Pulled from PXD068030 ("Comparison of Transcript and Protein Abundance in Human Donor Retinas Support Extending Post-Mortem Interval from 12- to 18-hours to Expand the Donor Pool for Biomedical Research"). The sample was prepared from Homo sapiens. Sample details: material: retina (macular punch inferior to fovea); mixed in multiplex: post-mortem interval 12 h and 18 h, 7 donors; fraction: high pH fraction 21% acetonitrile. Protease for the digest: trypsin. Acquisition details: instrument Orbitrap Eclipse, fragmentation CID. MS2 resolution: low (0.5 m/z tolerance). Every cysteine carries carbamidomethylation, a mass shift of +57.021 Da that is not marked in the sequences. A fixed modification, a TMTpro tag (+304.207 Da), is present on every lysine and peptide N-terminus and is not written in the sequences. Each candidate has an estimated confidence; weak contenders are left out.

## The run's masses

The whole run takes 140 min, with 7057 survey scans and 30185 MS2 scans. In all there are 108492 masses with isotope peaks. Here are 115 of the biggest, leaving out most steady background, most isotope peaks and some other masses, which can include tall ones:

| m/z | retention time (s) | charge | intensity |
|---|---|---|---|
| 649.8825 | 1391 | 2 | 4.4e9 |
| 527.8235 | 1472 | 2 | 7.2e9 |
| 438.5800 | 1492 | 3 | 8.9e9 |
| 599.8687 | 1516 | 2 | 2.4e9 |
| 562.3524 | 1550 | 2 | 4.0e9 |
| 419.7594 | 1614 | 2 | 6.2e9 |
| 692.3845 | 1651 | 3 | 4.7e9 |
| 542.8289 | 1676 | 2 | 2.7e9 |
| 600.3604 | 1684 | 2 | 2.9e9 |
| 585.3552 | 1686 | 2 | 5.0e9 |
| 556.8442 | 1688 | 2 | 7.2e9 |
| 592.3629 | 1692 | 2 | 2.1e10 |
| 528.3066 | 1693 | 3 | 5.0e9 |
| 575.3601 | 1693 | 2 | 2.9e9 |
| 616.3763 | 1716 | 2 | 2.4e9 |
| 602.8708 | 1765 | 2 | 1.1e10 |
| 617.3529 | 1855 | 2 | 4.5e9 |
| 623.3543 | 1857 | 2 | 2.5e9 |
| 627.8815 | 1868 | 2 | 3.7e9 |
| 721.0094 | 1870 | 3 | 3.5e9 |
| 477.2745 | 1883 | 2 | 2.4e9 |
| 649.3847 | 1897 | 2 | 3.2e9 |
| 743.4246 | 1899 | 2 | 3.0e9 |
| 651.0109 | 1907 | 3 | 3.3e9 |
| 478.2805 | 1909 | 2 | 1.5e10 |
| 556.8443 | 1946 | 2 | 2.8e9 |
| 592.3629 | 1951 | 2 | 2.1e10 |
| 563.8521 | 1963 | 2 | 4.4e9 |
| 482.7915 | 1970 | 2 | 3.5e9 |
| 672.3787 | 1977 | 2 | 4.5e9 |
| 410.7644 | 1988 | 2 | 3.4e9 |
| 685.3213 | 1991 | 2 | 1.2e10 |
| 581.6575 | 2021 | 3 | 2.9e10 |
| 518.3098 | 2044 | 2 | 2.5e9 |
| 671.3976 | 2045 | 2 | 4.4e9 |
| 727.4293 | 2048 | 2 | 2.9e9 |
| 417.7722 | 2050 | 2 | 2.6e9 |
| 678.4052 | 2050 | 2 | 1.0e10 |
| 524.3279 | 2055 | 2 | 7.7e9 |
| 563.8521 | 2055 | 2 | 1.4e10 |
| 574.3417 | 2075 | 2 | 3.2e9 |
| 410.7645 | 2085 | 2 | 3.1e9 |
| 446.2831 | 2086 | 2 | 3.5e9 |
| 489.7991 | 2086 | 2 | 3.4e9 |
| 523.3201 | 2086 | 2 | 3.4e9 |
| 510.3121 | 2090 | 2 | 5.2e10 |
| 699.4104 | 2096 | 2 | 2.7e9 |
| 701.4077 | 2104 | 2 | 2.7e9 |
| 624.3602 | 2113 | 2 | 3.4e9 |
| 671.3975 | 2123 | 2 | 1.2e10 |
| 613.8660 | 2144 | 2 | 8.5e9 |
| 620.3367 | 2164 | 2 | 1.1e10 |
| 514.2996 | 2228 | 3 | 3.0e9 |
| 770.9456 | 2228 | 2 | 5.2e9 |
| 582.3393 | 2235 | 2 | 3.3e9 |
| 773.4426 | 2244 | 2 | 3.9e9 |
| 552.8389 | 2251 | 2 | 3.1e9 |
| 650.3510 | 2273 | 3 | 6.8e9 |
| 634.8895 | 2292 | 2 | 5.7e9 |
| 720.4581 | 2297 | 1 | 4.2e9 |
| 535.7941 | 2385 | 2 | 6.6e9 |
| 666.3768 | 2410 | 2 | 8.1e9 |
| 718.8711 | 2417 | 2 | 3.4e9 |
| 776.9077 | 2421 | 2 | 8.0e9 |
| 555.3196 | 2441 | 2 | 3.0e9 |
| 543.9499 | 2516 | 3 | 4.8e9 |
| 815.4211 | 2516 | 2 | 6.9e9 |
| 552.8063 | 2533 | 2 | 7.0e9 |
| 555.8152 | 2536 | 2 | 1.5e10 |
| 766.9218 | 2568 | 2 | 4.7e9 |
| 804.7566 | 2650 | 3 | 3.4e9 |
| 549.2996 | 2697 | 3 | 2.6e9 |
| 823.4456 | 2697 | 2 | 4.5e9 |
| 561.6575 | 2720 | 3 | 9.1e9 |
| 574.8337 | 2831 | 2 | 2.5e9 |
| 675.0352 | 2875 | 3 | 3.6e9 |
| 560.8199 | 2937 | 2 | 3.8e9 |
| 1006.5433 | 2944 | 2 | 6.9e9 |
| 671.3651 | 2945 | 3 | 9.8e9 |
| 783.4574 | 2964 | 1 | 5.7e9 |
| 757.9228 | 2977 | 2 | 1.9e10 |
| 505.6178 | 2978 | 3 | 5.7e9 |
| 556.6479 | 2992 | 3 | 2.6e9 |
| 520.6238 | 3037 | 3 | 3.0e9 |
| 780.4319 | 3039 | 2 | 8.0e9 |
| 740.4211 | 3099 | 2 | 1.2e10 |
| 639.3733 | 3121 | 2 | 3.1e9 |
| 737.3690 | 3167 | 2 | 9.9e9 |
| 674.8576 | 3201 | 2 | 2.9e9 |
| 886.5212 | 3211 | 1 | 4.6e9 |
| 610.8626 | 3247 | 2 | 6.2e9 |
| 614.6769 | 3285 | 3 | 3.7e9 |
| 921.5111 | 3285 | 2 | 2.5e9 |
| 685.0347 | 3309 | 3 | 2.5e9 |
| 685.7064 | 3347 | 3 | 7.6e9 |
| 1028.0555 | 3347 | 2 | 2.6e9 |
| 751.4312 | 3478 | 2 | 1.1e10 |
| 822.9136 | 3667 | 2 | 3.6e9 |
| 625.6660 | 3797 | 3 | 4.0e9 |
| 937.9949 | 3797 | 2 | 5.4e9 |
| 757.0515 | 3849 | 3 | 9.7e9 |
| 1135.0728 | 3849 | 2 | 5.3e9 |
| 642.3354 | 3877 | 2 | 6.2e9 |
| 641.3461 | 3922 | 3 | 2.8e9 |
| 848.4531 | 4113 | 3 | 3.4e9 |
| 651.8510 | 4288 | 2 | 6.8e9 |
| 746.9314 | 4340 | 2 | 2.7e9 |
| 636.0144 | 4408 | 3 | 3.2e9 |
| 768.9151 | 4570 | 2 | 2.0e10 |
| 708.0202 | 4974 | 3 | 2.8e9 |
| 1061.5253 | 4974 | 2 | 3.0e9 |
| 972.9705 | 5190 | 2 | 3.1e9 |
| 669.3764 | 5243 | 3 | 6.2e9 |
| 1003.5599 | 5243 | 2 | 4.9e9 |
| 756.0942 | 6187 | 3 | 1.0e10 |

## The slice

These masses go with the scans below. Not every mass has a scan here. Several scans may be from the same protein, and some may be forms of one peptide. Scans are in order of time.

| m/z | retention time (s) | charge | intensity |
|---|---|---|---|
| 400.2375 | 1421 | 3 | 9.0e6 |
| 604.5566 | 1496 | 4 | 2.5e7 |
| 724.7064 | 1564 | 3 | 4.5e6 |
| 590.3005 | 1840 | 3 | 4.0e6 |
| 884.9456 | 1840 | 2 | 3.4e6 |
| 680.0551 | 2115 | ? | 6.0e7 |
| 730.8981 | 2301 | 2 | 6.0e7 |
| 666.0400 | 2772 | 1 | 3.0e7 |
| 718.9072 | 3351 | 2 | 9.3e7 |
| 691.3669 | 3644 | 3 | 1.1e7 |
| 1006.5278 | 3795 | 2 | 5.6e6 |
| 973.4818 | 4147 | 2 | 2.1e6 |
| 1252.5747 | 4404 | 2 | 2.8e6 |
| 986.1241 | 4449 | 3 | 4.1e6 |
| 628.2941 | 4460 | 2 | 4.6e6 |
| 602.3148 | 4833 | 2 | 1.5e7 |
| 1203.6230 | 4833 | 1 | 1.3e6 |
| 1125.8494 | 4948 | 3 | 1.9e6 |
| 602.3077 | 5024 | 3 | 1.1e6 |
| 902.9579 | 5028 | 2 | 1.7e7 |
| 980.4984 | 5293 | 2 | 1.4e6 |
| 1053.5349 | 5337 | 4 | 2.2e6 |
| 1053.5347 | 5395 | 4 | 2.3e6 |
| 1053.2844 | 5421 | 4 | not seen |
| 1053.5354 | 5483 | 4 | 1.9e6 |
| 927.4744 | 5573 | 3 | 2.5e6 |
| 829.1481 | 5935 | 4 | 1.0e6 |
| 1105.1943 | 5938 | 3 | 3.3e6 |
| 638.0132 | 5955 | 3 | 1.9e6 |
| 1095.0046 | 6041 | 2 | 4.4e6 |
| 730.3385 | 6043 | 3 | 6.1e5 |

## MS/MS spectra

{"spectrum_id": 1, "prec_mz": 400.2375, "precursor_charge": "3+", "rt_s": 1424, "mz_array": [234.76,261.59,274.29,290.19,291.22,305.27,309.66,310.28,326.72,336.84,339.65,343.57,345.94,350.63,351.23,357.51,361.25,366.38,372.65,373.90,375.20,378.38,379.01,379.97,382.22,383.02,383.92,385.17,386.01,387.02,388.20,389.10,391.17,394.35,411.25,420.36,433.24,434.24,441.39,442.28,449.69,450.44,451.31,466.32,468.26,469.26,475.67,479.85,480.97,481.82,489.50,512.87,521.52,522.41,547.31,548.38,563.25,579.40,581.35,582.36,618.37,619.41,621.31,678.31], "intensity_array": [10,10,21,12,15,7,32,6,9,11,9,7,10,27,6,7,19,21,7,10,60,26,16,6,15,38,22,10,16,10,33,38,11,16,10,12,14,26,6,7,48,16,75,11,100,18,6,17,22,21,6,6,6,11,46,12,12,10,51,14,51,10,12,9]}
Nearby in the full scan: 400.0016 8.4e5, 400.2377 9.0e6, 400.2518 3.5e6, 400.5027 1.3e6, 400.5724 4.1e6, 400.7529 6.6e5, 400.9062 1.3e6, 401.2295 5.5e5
Rank 1: QNALGHVR (confidence 99%)
Fragment annotation:
468.26,y(4)
618.37,b(3)
581.35,y(5)
547.31,b(2)
366.38,b(4)++
274.29,y(2) or b(2)++
469.26,y(4) M+1
291.22,y(5)++
433.24,b(1)
582.36,y(5) M+1
548.38,b(2) M+1
619.41,b(3) M+1
234.76,y(4)++
411.25,y(3)
326.72,y(6)++
512.87,b(7)++

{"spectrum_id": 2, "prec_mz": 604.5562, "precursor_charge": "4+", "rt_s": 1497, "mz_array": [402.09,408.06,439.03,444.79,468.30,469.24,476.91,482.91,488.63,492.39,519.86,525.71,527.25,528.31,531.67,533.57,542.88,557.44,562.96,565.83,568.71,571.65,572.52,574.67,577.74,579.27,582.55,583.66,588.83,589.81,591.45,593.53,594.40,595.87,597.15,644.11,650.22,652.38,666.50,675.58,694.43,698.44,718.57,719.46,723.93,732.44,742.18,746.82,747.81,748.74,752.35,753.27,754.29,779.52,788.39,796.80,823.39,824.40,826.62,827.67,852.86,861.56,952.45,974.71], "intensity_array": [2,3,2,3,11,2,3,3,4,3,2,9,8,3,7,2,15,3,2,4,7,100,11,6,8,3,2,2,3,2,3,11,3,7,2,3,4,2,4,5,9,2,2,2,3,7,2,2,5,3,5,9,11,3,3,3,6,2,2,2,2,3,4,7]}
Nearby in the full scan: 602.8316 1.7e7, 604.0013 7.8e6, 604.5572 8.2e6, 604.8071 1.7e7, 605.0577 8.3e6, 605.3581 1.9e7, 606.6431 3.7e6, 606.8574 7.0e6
Rank 1: no reliable match

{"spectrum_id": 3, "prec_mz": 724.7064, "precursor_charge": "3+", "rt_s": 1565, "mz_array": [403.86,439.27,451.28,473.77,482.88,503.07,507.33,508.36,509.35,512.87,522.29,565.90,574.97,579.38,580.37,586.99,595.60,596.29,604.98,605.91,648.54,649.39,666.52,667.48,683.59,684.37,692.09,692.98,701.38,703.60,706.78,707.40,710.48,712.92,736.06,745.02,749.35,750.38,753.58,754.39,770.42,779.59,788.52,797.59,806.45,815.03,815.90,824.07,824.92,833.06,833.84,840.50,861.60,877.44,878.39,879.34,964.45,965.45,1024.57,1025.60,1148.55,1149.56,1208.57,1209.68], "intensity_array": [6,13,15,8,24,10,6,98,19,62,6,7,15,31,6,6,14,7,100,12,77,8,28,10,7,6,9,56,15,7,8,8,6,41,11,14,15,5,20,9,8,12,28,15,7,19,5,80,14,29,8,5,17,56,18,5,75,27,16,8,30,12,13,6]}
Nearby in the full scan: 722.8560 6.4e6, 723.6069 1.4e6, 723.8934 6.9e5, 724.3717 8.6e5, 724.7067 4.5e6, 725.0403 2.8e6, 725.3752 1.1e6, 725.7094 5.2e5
Rank 1: GGSGGEGASPSPSSSSAGK (confidence 99%)
Fragment annotation:
604.98,y(10)++
508.36,y(2)
824.07,b(17)-H2O++
648.54,y(11)++
964.45,b(9)
512.87,y(8)++
877.44,b(8) or y(17)++
579.38,y(3)
1148.55,b(11)
833.06,b(17)++
666.52,y(4)
788.52,b(16)-H2O++ or b(7)-H2O
965.45,b(9) M+1
482.88,b(9)++
753.58,y(5)
509.35,y(2) M+1
861.60,b(18)++
1024.57,y(8)
749.35,b(6)
574.97,b(11)++
701.38,b(14)-H2O++
797.59,b(16)++
451.28,y(1)
745.02,b(15)-H2O++
1208.57,y(10)
1149.56,b(11) M+1
667.48,y(4) M+1
754.39,y(5) M+1
1025.60,y(8) M+1
473.77,b(9)-H2O++
806.45,b(7)
565.90,b(11)-H2O++
1209.68,y(10) M+1
522.29,b(10)-H2O++
580.37,y(3) M+1
710.48,b(14)++
840.50,y(6)
750.38,b(6) M+1

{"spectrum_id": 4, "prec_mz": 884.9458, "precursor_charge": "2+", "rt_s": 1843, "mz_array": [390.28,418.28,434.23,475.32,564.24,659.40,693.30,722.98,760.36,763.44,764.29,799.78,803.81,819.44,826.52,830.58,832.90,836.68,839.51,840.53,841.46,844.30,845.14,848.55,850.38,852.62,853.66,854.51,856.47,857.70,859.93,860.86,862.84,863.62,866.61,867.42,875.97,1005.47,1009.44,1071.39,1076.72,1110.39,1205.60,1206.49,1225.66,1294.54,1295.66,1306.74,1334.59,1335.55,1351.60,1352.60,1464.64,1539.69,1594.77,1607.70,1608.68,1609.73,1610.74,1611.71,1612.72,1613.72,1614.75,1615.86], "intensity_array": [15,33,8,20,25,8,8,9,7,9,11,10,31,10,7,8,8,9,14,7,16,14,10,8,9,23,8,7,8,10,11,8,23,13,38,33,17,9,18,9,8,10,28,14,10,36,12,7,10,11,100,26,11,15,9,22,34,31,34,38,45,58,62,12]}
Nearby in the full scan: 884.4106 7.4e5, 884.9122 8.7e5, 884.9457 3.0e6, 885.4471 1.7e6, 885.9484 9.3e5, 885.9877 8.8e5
Rank 1: LGPSTGSTAETQCR (confidence 99%)
Fragment annotation:
1351.60,y(13)
1294.54,y(12)
418.28,b(1)
1205.60,b(10)
1352.60,y(13) M+1
564.24,y(4)
475.32,b(2)
1009.44,y(9)
875.97,precursor-H2O++
390.28,a(1)
1206.49,b(10) M+1
1295.66,y(12) M+1
764.29,y(6)
1335.55,y(13)-NH3 M+1
1334.59,y(13)-NH3
1110.39,y(10)
1005.47,b(8)
1594.77,b(13)
1076.72,b(9)
659.40,b(4)
693.30,y(5)
1306.74,b(11)
760.36,b(5)

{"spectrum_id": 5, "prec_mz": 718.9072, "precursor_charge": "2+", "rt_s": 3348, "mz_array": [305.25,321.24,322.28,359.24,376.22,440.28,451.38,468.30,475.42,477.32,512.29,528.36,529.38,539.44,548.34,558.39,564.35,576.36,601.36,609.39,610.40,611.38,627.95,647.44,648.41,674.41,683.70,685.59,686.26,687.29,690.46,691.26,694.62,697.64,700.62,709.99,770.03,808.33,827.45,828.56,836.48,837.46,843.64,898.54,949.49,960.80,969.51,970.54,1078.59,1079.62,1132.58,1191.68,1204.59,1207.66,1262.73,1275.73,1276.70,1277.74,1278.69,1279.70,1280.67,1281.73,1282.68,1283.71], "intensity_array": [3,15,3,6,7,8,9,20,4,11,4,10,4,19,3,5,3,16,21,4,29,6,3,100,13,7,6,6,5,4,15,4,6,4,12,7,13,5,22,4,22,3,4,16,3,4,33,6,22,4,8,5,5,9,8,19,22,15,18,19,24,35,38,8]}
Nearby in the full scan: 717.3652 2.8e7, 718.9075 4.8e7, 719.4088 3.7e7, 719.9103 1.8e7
Rank 1: YAAPELEIAR (confidence 99%)
Fragment annotation:
969.51,y(9)
610.40,b(3)
836.48,b(5)
1078.59,b(7)
827.45,y(7)
601.36,y(5)
468.30,b(1)
539.44,b(2)
898.54,y(8)
1262.73,b(9)
440.28,a(1)
709.99,precursor-H2O++
970.54,y(9) M+1
359.24,y(3)
611.38,b(3) M+1
1191.68,b(8)
828.56,y(7) M+1
1079.62,b(7) M+1
837.46,b(5) M+1
949.49,b(6)

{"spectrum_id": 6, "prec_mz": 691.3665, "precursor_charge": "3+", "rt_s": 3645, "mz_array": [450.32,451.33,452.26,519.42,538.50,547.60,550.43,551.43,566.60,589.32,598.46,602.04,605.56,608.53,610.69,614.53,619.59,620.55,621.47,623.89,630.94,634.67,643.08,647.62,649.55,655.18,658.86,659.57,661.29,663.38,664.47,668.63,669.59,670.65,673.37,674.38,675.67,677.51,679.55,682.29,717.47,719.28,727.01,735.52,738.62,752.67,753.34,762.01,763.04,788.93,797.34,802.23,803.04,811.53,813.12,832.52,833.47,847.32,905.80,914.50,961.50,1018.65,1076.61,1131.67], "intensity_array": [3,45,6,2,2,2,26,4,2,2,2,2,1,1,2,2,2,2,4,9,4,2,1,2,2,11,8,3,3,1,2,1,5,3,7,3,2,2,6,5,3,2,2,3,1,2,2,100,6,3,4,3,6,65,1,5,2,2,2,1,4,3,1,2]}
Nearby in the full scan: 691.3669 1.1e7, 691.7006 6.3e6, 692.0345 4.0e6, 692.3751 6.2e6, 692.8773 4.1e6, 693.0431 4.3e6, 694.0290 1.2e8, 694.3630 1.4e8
Rank 1: LDDAIEDCTNAVK (confidence 99%)
Fragment annotation:
762.01,b(11)++
811.53,b(12)++
451.33,y(1)
550.43,y(2)
452.26,y(1) M+1
832.52,b(5)
621.47,y(3)
961.50,b(6)
551.43,y(2) M+1
735.52,y(4)
833.47,b(5) M+1
1076.61,b(7)

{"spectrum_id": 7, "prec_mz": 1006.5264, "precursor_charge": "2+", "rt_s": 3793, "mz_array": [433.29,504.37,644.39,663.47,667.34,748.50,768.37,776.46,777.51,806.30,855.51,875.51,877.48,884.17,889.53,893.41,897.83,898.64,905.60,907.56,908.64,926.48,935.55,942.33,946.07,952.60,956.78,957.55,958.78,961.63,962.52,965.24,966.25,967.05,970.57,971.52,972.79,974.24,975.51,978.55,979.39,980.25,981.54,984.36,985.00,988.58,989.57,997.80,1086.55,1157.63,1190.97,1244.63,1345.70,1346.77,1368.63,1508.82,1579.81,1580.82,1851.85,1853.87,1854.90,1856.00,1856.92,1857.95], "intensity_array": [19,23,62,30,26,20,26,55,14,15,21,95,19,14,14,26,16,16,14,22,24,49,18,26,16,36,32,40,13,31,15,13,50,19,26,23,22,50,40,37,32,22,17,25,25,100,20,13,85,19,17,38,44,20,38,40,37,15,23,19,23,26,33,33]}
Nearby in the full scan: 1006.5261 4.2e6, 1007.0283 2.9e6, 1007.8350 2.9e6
Rank 1: QAYTSAPMVDNELLR (confidence 99%)
Fragment annotation:
1086.55,y(9)
644.39,y(5)
926.48,b(6)
1345.70,y(12)
1508.82,y(13)
1368.63,b(10)
1244.63,y(11)
1579.81,y(14)
667.34,b(3)
768.37,b(4)
504.37,b(2)
855.51,b(5)
989.57,y(8)
1346.77,y(12) M+1
1157.63,y(10)
433.29,b(1)
1580.82,y(14) M+1
997.80,precursor-H2O++

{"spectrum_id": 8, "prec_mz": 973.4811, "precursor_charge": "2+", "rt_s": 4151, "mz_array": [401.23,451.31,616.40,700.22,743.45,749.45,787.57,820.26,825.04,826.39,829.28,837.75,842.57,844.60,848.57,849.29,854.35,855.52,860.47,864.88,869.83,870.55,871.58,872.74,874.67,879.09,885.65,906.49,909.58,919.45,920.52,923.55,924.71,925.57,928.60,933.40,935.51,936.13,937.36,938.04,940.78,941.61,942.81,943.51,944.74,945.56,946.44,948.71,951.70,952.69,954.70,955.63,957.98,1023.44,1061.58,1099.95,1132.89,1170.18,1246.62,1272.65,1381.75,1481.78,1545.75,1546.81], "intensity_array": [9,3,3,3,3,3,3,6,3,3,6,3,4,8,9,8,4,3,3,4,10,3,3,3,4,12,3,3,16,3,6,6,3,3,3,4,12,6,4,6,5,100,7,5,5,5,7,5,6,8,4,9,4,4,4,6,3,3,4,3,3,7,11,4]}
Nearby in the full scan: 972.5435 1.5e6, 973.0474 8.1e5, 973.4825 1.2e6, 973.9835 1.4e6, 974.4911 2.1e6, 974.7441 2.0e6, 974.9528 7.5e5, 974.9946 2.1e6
Rank 1: M[+15.9949]LIEFYESPDPER (confidence 90%)
Fragment annotation:
1545.75,b(10)
401.23,y(3)
829.28,y(7)
954.70,b(5)
1246.62,b(7)
1546.81,b(10) M+1
700.22,y(6)
1381.75,y(11)

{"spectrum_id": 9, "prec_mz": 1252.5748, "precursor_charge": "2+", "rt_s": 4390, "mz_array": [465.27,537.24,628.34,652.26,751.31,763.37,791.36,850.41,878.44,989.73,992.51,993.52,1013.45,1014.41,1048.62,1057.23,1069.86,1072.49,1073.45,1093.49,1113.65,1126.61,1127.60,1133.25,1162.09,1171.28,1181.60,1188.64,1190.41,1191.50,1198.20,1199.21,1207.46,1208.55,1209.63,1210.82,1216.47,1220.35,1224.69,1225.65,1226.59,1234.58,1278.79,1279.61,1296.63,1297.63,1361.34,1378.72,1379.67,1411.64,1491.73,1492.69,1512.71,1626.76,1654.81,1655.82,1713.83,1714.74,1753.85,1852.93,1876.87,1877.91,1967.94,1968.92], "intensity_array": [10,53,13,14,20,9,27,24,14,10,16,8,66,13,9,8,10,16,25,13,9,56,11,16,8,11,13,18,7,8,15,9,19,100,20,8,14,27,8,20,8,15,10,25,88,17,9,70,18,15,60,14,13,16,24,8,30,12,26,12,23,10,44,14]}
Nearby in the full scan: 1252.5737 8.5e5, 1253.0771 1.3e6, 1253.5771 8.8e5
Rank 1: CYYSNTDAVIYVVDSCDR (confidence 99%)
Fragment annotation:
1208.55,b(7)
1296.63,y(11)
1378.72,b(9)
1013.45,y(8)
1491.73,b(10)
1126.61,y(9)
537.24,y(4)
1967.94,b(14)
1713.83,y(15)
791.36,b(3)
1753.85,b(12)
1279.61,b(8)
850.41,y(7)
1654.81,b(11)
1876.87,y(16)
1225.65,y(10)
751.31,y(6)
1209.63,b(7) M+1
1379.67,b(9) M+1
1297.63,y(11) M+1
992.51,b(5)
1626.76,y(14)
1411.64,y(12)
1492.69,b(10) M+1
1968.92,b(14) M+1
878.44,b(4)
652.26,y(5)
628.34,b(2)
1093.49,b(6)
1512.71,y(13)
1014.41,y(8) M+1
1852.93,b(13)
1714.74,y(15) M+1
1127.60,y(9) M+1
465.27,b(1)
1877.91,y(16) M+1
763.37,a(3)
1191.50,b(7)-NH3
993.52,b(5) M+1
1226.59,y(10) M+1
1655.82,b(11) M+1
1190.41,b(7)-H2O

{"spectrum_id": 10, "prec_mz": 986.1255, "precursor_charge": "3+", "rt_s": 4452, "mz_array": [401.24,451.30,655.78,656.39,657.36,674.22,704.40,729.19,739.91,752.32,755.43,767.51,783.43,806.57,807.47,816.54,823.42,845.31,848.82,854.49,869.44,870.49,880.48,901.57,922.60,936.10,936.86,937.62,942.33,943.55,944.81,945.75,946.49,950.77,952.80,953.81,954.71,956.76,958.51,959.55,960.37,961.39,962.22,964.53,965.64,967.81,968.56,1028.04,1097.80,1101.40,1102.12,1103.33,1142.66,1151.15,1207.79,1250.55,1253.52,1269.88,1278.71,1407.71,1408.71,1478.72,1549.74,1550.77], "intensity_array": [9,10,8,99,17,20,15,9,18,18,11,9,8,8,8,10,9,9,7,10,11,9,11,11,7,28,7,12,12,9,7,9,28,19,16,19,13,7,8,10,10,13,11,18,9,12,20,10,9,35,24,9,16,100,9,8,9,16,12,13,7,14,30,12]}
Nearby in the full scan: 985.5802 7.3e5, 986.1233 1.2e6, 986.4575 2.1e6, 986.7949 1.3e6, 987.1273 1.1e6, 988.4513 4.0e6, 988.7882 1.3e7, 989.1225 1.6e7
Rank 1: YADIESSNYMAPYDNYVPSAPER (confidence 90%)
Fragment annotation:
1151.15,b(17)++
656.39,y(6)
1101.40,b(16)++
1549.74,b(11)
739.91,y(13)++
657.36,y(6) M+1
704.40,y(12)++
1478.72,b(10) or y(13)
1407.71,y(12)
1278.71,b(20)++
1550.77,b(11) M+1
755.43,y(7)
401.24,y(3)
767.51,b(4)
655.78,y(11)++
1408.71,y(12) M+1

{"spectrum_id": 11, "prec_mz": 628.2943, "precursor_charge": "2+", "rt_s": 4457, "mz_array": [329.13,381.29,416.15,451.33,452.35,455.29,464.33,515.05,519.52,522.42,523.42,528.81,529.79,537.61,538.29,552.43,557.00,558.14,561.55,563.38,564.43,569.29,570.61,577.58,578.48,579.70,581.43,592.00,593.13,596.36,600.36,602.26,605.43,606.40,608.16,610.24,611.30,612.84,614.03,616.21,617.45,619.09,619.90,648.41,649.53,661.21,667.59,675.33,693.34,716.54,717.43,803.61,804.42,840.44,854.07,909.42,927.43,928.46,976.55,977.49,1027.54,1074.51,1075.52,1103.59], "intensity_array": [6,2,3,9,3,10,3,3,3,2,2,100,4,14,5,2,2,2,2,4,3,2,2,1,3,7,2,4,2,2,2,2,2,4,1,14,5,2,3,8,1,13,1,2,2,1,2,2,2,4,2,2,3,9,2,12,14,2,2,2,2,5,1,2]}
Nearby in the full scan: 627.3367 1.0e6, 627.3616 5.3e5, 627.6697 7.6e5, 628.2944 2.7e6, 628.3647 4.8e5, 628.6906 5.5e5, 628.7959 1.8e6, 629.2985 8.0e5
Rank 1: EDGSFSFY (confidence 99%)
Fragment annotation:
927.43,b(6)
619.09,precursor-H2O++
909.42,b(6)-H2O
840.44,b(5)
329.13,y(2)
1074.51,b(7)
606.40,b(3)
563.38,y(4)
416.15,y(3)
804.42,y(7)-H2O
693.34,b(4)
928.46,b(6) M+1
1075.52,b(7) M+1

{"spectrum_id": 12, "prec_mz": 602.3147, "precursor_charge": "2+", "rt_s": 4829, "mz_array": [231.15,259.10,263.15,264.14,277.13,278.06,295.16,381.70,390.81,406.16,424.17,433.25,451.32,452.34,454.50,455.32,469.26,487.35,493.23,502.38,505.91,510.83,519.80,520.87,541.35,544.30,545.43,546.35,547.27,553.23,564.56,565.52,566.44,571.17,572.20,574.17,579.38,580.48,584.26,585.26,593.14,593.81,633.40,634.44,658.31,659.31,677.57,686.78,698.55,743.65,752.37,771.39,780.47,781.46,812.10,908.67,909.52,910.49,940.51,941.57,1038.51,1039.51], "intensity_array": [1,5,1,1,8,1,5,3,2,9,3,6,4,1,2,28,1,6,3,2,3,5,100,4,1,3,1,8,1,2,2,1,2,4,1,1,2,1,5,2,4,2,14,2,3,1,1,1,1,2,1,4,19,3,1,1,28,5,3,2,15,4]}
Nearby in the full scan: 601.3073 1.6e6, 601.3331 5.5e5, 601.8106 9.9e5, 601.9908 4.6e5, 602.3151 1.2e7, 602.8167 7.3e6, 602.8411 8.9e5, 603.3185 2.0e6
Rank 1: QLSFEEF (confidence 99%)
Fragment annotation:
909.52,b(5)
780.47,b(4)
1038.51,b(6)
633.40,b(3)
406.16,y(3)-H2O
546.35,b(2)
277.13,y(2)-H2O
433.25,b(1)
295.16,y(2)
910.49,b(5) M+1
771.39,y(6)
1039.51,b(6) M+1
571.17,y(4)
424.17,y(3)
781.46,b(4) M+1
658.31,y(5)
634.44,b(3) M+1
572.20,y(4) M+1
547.27,b(2) M+1
659.31,y(5) M+1

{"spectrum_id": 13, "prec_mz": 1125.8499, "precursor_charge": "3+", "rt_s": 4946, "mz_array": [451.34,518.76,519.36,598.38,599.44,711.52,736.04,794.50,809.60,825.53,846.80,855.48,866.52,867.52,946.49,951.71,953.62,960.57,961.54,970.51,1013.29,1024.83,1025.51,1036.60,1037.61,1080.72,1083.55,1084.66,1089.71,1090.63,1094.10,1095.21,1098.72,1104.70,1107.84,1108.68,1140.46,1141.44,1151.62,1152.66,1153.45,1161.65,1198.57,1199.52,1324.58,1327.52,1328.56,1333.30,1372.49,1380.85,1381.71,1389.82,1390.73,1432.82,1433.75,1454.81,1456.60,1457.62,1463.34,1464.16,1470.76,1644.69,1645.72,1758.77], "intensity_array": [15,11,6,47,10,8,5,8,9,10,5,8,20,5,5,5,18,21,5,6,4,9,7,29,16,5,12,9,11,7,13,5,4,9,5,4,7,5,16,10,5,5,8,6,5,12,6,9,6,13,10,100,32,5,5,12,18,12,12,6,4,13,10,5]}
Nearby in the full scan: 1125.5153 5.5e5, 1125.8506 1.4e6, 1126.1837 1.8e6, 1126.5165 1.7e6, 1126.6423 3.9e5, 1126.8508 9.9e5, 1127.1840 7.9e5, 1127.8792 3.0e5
Rank 1: YDSGQDLDEEGMNM[+15.9949]GDFDPNNIFK (confidence 95%); YDSGQDLDEEGM[+15.9949]NMGDFDPNNIFK (confidence 5%)
Fragment annotation under the best match:
1389.82,b(22)++
598.38,y(2)
1036.60,y(6)
960.57,y(14)++
866.52,y(12)++
953.62,b(14)++
1456.60,b(10)
1151.62,y(7)
1037.61,y(6) M+1
451.34,y(1)
1380.85,b(22)-H2O++
1644.69,b(12)
1454.81,y(23)++
1083.55,b(7)
1457.62,b(10) M+1
1463.34,b(23)++
1327.52,b(9)
1089.71,y(16)++
518.76,y(6)++
1152.66,y(7) M+1
1645.72,b(12) M+1
599.44,y(2) M+1
825.53,y(4)
1333.30,b(21)++
1024.83,y(15)++
1084.66,b(7) M+1
809.60,y(11)++
711.52,y(3)
1198.57,b(8)
855.48,b(5)
970.51,b(6)
1328.56,b(9) M+1
1199.52,b(8) M+1
1161.65,b(18)-H2O++
736.04,y(10)++
1758.77,b(13)
1470.76,y(10)

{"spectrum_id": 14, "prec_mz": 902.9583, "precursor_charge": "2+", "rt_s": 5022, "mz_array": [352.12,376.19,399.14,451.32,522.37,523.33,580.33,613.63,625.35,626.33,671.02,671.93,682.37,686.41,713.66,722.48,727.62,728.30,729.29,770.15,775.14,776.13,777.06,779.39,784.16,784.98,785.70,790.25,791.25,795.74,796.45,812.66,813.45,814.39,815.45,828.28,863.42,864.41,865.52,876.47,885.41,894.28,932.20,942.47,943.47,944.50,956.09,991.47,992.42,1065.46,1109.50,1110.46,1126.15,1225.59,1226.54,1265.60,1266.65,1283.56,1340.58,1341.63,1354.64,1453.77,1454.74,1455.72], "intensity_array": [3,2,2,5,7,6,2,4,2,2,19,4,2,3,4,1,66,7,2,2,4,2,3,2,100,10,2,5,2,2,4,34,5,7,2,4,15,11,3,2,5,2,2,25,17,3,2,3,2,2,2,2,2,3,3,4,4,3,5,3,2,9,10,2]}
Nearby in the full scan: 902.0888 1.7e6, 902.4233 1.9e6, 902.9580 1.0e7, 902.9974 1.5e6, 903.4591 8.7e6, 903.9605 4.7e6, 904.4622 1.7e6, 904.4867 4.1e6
Rank 1: AFYQQPDADIIGY (confidence 90%)
Fragment annotation:
942.47,b(5)
943.47,b(5) M+1
863.42,y(8)
1454.74,b(10) M+1
1453.77,b(10)
814.39,b(4)
523.33,b(2)
1340.58,b(9)
796.45,b(4)-H2O
1265.60,y(11)-NH3
352.12,y(3)
1341.63,b(9) M+1
686.41,b(3)
1225.59,b(8)
991.47,y(9)
815.45,b(4) M+1
376.19,b(1)
580.33,y(5)

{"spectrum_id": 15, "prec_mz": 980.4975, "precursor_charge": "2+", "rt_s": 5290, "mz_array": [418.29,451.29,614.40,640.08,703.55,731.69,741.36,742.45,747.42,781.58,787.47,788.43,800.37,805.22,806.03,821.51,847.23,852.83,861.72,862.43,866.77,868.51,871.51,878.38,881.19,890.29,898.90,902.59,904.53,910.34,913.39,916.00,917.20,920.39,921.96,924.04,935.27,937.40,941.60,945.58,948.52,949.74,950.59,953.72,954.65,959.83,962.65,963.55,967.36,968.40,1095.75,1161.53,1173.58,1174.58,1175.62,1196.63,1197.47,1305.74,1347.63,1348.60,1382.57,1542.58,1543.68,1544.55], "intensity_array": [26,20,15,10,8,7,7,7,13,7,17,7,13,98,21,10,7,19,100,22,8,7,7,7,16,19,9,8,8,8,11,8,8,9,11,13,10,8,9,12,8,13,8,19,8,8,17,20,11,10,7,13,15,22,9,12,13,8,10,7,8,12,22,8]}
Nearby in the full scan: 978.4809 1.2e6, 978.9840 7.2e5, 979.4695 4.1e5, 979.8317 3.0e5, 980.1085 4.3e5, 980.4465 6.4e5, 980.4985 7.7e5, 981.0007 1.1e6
Rank 1: IPLEESAESSNFIGY (confidence 75%)
Fragment annotation:
418.29,b(1)
787.47,y(7)
1173.58,b(8)
945.58,a(6)
1542.58,y(14)
1347.63,b(10)
788.43,y(7) M+1
1348.60,b(10) M+1
868.51,b(5)-H2O

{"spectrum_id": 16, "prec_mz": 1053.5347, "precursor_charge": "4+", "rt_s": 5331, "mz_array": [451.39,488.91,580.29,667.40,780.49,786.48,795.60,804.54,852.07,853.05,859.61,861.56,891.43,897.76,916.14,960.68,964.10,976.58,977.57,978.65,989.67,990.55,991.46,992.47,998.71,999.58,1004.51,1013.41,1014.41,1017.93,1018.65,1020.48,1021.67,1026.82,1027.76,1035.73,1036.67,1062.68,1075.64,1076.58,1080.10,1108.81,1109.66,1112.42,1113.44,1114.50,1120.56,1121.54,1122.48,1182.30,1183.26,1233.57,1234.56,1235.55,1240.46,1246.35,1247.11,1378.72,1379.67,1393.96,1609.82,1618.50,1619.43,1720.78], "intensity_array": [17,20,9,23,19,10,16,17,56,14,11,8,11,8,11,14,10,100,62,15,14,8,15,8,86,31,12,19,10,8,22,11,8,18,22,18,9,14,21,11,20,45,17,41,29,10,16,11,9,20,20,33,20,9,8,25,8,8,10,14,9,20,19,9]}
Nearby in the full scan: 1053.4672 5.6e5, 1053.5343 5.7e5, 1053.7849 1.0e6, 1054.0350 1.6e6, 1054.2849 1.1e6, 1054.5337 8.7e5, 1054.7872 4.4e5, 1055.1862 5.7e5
Rank 1: N[+0.9840]GQESGLEIGTDTIQFGAPASN[+0.9840]GNENEVVPVLSEK (confidence 40%); N[+0.9840]GQESGLEIGTDTIQFGAPASNGNEN[+0.9840]EVVPVLSEK (confidence 20%); N[+0.9840]GQESGLEIGTDTIQFGAPASNGN[+0.9840]ENEVVPVLSEK (confidence 20%)
Fragment annotation under the best match:
976.58,y(6)
998.71,b(16)++
977.57,y(6) M+1
1108.81,y(19)++
1233.57,b(9)
1246.35,y(21)++
667.40,y(3)
1075.64,y(7)
1182.30,y(20)++
1234.56,b(9) M+1
1618.50,b(29)++
488.91,y(6)++
1080.10,y(18)++
780.49,y(4)
451.39,y(1)
1120.56,b(8)
991.46,b(7)
960.68,y(15)++
1062.68,b(18)++
1121.54,b(8) M+1
1076.58,y(7) M+1
859.61,y(13)++
580.29,y(2)
1720.78,b(14)
992.47,b(7) M+1
861.56,y(5)-H2O

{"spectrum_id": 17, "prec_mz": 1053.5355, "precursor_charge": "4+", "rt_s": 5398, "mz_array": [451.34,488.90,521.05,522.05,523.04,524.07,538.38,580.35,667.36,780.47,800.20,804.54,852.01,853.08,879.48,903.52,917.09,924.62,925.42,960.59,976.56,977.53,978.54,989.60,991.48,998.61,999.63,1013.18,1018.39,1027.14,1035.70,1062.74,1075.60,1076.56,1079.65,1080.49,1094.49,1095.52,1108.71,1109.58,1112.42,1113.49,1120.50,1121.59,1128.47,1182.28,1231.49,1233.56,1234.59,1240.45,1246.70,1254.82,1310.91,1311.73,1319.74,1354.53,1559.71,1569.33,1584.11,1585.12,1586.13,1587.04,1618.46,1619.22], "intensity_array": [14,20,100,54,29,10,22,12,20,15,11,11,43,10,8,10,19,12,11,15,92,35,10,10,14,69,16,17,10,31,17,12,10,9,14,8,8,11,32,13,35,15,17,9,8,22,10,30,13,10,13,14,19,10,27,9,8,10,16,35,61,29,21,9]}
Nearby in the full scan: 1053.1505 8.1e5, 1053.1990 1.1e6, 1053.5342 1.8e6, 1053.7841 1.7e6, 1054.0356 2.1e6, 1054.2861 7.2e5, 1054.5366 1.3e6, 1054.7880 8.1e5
Rank 1: N[+0.9840]GQESGLEIGTDTIQFGAPASN[+0.9840]GNENEVVPVLSEK (confidence 55%); N[+0.9840]GQESGLEIGTDTIQFGAPASNGNEN[+0.9840]EVVPVLSEK (confidence 15%); N[+0.9840]GQESGLEIGTDTIQFGAPASNGN[+0.9840]ENEVVPVLSEK (confidence 15%)
Fragment annotation under the best match:
976.56,y(6)
998.61,b(16)++
977.53,y(6) M+1
1108.71,y(19)++
1027.14,b(17)++
1233.56,b(9)
538.38,y(7)++
1182.28,y(20)++
1618.46,b(29)++
488.90,y(6)++
667.36,y(3)
917.09,y(14)++
1120.50,b(8)
780.47,y(4)
960.59,y(15)++
991.48,b(7)
451.34,y(1)
1234.59,b(9) M+1
1062.74,b(18)++
580.35,y(2)
1075.60,y(7)
1121.59,b(8) M+1
879.48,y(5)
1559.71,b(28)-H2O++

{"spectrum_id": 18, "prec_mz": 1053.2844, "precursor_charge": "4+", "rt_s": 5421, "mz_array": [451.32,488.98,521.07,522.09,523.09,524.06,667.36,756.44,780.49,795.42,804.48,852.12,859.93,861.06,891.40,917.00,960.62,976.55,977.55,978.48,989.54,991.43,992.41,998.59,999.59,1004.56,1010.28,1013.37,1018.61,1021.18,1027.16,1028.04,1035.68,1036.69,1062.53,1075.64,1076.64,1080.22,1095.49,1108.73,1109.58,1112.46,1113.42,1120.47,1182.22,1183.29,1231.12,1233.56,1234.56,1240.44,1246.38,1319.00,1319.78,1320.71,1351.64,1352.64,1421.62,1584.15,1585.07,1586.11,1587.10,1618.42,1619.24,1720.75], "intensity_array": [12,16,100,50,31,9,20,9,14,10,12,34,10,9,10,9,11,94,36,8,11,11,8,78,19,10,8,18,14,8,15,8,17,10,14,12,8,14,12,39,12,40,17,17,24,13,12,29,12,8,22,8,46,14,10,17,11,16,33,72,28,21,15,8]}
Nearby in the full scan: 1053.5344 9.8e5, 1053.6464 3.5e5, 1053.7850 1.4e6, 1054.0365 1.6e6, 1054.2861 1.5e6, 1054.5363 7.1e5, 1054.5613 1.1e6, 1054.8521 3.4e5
Rank 1: N[+0.9840]GQESGLEIGTDTIQFGAPASNGNENEVVPVLSEK (confidence 80%)
Fragment annotation:
976.55,y(6)
998.59,b(16)++
977.55,y(6) M+1
1233.56,b(9)
667.36,y(3)
1120.47,b(8)
1352.64,y(23)++
488.98,y(6)++
1027.16,b(17)++
1062.53,b(18)++
780.49,y(4)
1234.56,b(9) M+1
1075.64,y(7)
451.32,y(1)
991.43,b(7)
992.41,b(7) M+1
1076.64,y(7) M+1
1720.75,b(14)

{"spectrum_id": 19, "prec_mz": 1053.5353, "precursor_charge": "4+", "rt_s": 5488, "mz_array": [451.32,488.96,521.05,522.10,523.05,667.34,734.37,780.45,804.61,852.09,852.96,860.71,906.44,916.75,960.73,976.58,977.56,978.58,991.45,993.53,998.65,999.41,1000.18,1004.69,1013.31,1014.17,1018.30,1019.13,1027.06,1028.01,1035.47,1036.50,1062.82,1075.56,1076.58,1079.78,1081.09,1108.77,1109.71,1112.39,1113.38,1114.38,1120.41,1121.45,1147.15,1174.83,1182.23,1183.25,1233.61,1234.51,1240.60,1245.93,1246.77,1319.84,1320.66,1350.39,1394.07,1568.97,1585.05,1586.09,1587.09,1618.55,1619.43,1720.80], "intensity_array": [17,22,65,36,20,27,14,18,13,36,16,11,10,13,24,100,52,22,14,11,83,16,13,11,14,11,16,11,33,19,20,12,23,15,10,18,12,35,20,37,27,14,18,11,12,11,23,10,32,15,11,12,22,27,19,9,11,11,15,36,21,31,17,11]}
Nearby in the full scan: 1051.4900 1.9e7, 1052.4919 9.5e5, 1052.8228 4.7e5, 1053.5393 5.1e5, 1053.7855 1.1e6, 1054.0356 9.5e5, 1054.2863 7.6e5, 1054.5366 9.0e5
Rank 1: N[+0.9840]GQESGLEIGTDTIQFGAPASN[+0.9840]GNENEVVPVLSEK (confidence 55%); N[+0.9840]GQESGLEIGTDTIQFGAPASNGN[+0.9840]ENEVVPVLSEK (confidence 15%); N[+0.9840]GQESGLEIGTDTIQFGAPASNGNEN[+0.9840]EVVPVLSEK (confidence 10%)
Fragment annotation under the best match:
976.58,y(6)
998.65,b(16)++
977.56,y(6) M+1
1108.77,y(19)++
1027.06,b(17)++
1233.61,b(9)
1618.55,b(29)++
667.34,y(3)
960.73,y(15)++
1062.82,b(18)++
1182.23,y(20)++
488.96,y(6)++
1120.41,b(8)
780.45,y(4)
451.32,y(1)
1234.51,b(9) M+1
1075.56,y(7)
734.37,b(4)
991.45,b(7)
1720.80,b(14)
1121.45,b(8) M+1
1568.97,b(28)++
1174.83,y(8)
1076.58,y(7) M+1

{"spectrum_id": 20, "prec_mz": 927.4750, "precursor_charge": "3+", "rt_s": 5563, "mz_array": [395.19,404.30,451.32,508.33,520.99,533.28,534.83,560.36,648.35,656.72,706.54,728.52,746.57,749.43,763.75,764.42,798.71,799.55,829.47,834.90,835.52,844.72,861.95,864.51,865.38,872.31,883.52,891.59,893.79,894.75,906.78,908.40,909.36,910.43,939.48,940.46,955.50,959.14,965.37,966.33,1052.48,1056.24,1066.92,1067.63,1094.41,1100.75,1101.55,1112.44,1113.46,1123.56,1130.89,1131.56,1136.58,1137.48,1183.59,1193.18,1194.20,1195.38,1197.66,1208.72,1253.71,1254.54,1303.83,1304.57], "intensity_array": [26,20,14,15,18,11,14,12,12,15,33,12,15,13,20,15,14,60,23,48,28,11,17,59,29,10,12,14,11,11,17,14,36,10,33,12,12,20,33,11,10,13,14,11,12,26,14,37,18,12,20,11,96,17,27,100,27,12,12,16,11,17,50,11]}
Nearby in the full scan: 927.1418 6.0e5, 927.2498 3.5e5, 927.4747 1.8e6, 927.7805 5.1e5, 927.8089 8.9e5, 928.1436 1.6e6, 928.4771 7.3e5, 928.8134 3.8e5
Rank 1: VGVGPLQLEDVDAAFTDTDCVVR (confidence 99%)
Fragment annotation:
799.55,b(13)++
864.51,y(7)
1303.83,b(22)++
834.90,b(14)++
1112.44,y(9)
706.54,b(11)++
965.37,y(8)
865.38,y(7) M+1
1183.59,y(10)
959.14,b(16)++
404.30,b(1)
1113.46,y(9) M+1
1254.54,y(11)
749.43,y(6)
955.50,b(7)
560.36,b(3)
1197.66,b(9)
1094.41,y(9)-H2O
648.35,y(5)
966.33,y(8) M+1
533.28,y(4)

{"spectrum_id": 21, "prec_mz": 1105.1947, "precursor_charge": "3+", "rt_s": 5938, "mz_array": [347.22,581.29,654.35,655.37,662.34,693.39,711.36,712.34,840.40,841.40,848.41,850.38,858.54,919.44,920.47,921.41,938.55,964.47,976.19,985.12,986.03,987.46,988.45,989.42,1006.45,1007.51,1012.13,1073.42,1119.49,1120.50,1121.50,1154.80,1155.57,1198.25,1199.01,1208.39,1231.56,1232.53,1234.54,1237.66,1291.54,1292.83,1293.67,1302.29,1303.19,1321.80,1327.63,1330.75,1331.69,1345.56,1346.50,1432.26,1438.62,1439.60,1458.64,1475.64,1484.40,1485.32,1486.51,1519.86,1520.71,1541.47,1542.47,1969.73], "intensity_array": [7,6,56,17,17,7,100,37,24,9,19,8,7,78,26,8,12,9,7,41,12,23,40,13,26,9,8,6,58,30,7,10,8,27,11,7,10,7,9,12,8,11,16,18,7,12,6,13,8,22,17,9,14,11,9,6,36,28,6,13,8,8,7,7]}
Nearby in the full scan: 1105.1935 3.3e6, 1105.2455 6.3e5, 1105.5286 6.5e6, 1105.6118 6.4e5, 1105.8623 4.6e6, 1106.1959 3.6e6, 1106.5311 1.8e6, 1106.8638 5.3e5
Rank 1: ELDWASIN[+0.9840]GFCEQLNEDFEGPPLATR (confidence 90%)
Fragment annotation:
711.36,y(7)
919.44,b(5)
1119.49,b(7)
654.35,y(6)
985.12,b(14)++
988.45,b(6)-H2O
712.34,y(7) M+1
1484.40,b(23)++
1120.50,b(7) M+1
1198.25,y(21)++
920.47,b(5) M+1
1006.45,b(6)
840.40,y(8)
987.46,y(9)
1345.56,y(12)
848.41,b(4)
1302.29,b(19)++
655.37,y(6) M+1
1346.50,y(12) M+1
662.34,b(3)
1438.62,b(10)
1330.75,b(20)++
1519.86,b(24)++
989.42,b(6)-H2O M+1
1237.66,b(18)++
1321.80,b(20)-H2O++
938.55,y(16)++
1439.60,b(10) M+1
1231.56,y(11)
841.40,y(8) M+1
1007.51,b(6) M+1
1234.54,b(8)
1458.64,y(13)
1291.54,b(9)
1012.13,y(17)++
858.54,y(15)++
976.19,b(14)-H2O++
1232.53,y(11) M+1
347.22,y(3)
693.39,y(7)-H2O
1327.63,y(12)-H2O

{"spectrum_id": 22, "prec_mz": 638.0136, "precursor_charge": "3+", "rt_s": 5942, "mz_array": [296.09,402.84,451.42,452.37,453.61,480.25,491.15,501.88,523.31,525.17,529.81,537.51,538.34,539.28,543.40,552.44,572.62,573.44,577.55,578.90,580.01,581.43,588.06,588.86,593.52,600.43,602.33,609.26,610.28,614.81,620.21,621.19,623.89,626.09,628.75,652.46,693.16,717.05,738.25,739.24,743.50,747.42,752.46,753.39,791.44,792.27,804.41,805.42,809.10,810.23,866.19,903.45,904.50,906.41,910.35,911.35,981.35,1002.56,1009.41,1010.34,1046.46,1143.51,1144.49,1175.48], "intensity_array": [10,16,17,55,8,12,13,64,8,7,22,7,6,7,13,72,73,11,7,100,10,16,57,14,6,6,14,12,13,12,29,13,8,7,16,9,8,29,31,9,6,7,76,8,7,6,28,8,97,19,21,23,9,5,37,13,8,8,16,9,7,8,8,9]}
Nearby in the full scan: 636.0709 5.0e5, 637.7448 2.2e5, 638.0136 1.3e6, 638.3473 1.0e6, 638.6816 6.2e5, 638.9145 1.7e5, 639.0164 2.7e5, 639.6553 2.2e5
Rank 1: TIDIGVVTAEEALNY (confidence 99%)
Fragment annotation:
578.90,b(9)-H2O++
809.10,b(13)++
752.46,b(12)++
552.44,b(8)++
501.88,b(7)++
588.06,b(9)++
452.37,b(6)++
910.35,y(8)
738.25,y(6)
717.05,b(11)++
804.41,b(5)
903.45,b(6)
866.19,b(14)++
1009.41,y(9)
402.84,b(5)++
543.40,b(8)-H2O++
911.35,y(8) M+1
609.26,y(5)
480.25,y(4)
296.09,y(2)
904.50,b(6) M+1
739.24,y(6) M+1
652.46,b(10)++
1010.34,y(9) M+1
1002.56,b(7)
805.42,b(5) M+1
747.42,b(4)
743.50,b(12)-H2O++

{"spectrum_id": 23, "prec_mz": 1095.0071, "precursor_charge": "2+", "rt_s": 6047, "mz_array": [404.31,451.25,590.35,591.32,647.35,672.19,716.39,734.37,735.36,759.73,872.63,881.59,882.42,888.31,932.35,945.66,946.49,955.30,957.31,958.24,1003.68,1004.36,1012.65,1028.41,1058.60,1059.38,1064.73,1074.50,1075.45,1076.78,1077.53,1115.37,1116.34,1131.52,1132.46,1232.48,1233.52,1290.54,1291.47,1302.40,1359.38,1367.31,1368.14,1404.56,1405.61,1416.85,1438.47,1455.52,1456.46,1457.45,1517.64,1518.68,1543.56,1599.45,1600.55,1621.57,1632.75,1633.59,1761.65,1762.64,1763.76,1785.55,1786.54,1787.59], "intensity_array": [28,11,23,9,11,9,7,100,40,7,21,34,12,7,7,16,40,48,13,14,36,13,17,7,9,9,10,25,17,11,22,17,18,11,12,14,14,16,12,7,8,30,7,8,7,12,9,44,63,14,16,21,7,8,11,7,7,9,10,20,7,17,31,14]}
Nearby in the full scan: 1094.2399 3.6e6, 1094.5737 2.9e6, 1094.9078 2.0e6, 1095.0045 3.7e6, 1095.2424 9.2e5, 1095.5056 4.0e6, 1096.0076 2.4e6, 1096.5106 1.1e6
Rank 1: VWGSPGGEGTGDLDEFDF (confidence 99%)
Fragment annotation:
734.37,b(4)
1455.52,y(14)
735.36,b(4) M+1
404.31,b(1)
1074.50,b(8)
590.35,b(2)
1075.45,b(8) M+1
1785.55,y(17)
1115.37,y(10)
945.66,b(7)
1517.64,b(13)
1232.48,b(10)
957.31,y(8)
647.35,b(3)
1131.52,b(9)
1761.65,b(15)
591.32,b(2) M+1
672.19,y(5)
1633.59,b(14) M+1
1599.45,y(16)
1404.56,b(12)
1405.61,b(12) M+1
888.31,b(6)
716.39,b(4)-H2O
1632.75,b(14)

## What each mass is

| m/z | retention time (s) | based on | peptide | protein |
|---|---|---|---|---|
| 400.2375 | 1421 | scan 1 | QNALGHVR | AGPAT5 |
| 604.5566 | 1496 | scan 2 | unassigned | - |
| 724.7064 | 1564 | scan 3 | GGSGGEGASPSPSSSSAGK | MTCL3 |
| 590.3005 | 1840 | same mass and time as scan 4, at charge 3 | LGPSTGSTAETQCR | ZC3H13 |
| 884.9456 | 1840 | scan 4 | LGPSTGSTAETQCR | ZC3H13 |
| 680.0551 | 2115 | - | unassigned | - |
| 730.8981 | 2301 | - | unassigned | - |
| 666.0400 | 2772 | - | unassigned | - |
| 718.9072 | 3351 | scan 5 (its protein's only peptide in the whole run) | YAAPELEIAR | SERINC5 (rests on one peptide) |
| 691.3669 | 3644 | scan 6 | LDDAIEDCTNAVK | DNAJC7 |
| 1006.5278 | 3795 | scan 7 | QAYTSAPMVDNELLR | ZC3H13 |
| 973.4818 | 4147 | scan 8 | M[+15.9949]LIEFYESPDPER | AGPAT5 |
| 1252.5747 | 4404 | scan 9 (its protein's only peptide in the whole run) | CYYSNTDAVIYVVDSCDR | ARL1 (rests on one peptide) |
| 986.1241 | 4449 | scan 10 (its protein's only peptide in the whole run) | YADIESSNYMAPYDNYVPSAPER | PDGFRB (rests on one peptide) |
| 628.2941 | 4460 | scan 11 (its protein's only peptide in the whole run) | EDGSFSFY | NOMO1 (or a close relative) (rests on one peptide) |
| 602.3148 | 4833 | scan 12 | QLSFEEF | S100A9 |
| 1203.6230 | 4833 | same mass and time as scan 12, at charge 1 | QLSFEEF | S100A9 |
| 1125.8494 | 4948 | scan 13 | YDSGQDLDEEGMNM[+15.9949]GDFDPNNIFK (site uncertain) | DNAJC7 |
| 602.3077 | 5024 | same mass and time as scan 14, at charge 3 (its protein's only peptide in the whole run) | AFYQQPDADIIGY | CLTB (rests on one peptide) |
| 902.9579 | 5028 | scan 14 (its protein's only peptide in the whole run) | AFYQQPDADIIGY | CLTB (rests on one peptide) |
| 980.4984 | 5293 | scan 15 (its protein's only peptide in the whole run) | IPLEESAESSNFIGY (uncertain) | CLUL1, if the peptide is right (rests on one peptide) |
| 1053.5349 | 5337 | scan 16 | N[+0.9840]GQESGLEIGTDTIQFGAPASN[+0.9840]GNENEVVPVLSEK (only a guess) | PRRC2C, if the peptide is right |
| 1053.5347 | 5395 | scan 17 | N[+0.9840]GQESGLEIGTDTIQFGAPASN[+0.9840]GNENEVVPVLSEK (site uncertain) | PRRC2C |
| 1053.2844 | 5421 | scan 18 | N[+0.9840]GQESGLEIGTDTIQFGAPASNGNENEVVPVLSEK (uncertain) | PRRC2C, if the peptide is right |
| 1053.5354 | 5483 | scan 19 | N[+0.9840]GQESGLEIGTDTIQFGAPASN[+0.9840]GNENEVVPVLSEK (site uncertain) | PRRC2C |
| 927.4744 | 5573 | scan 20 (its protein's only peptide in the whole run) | VGVGPLQLEDVDAAFTDTDCVVR | USP19 (rests on one peptide) |
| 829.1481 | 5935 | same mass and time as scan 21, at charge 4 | ELDWASIN[+0.9840]GFCEQLNEDFEGPPLATR | GGA1 |
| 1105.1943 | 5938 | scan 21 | ELDWASIN[+0.9840]GFCEQLNEDFEGPPLATR | GGA1 |
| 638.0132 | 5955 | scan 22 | TIDIGVVTAEEALNY | NDUFS2 |
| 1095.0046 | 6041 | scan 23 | VWGSPGGEGTGDLDEFDF | OS9 |
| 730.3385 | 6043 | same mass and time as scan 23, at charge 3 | VWGSPGGEGTGDLDEFDF | OS9 |

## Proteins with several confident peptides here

- Scans 1 and 8: 2 peptides of 1-acyl-sn-glycerol-3-phosphate acyltransferase epsilon (AGPAT5, Q9NUQ2). These scans cover residues 109-116 and 291-303 of its 364 residues.
- Scans 4 and 7: 2 peptides of Zinc finger CCCH domain-containing protein 13 (ZC3H13, Q5T200). These scans cover residues 30-43 and 1617-1631 of its 1668 residues.
- Scans 6 and 13: 2 peptides of DnaJ homolog subfamily C member 7 (DNAJC7, Q99615). These scans cover residues 310-322 and 447-470 of its 494 residues.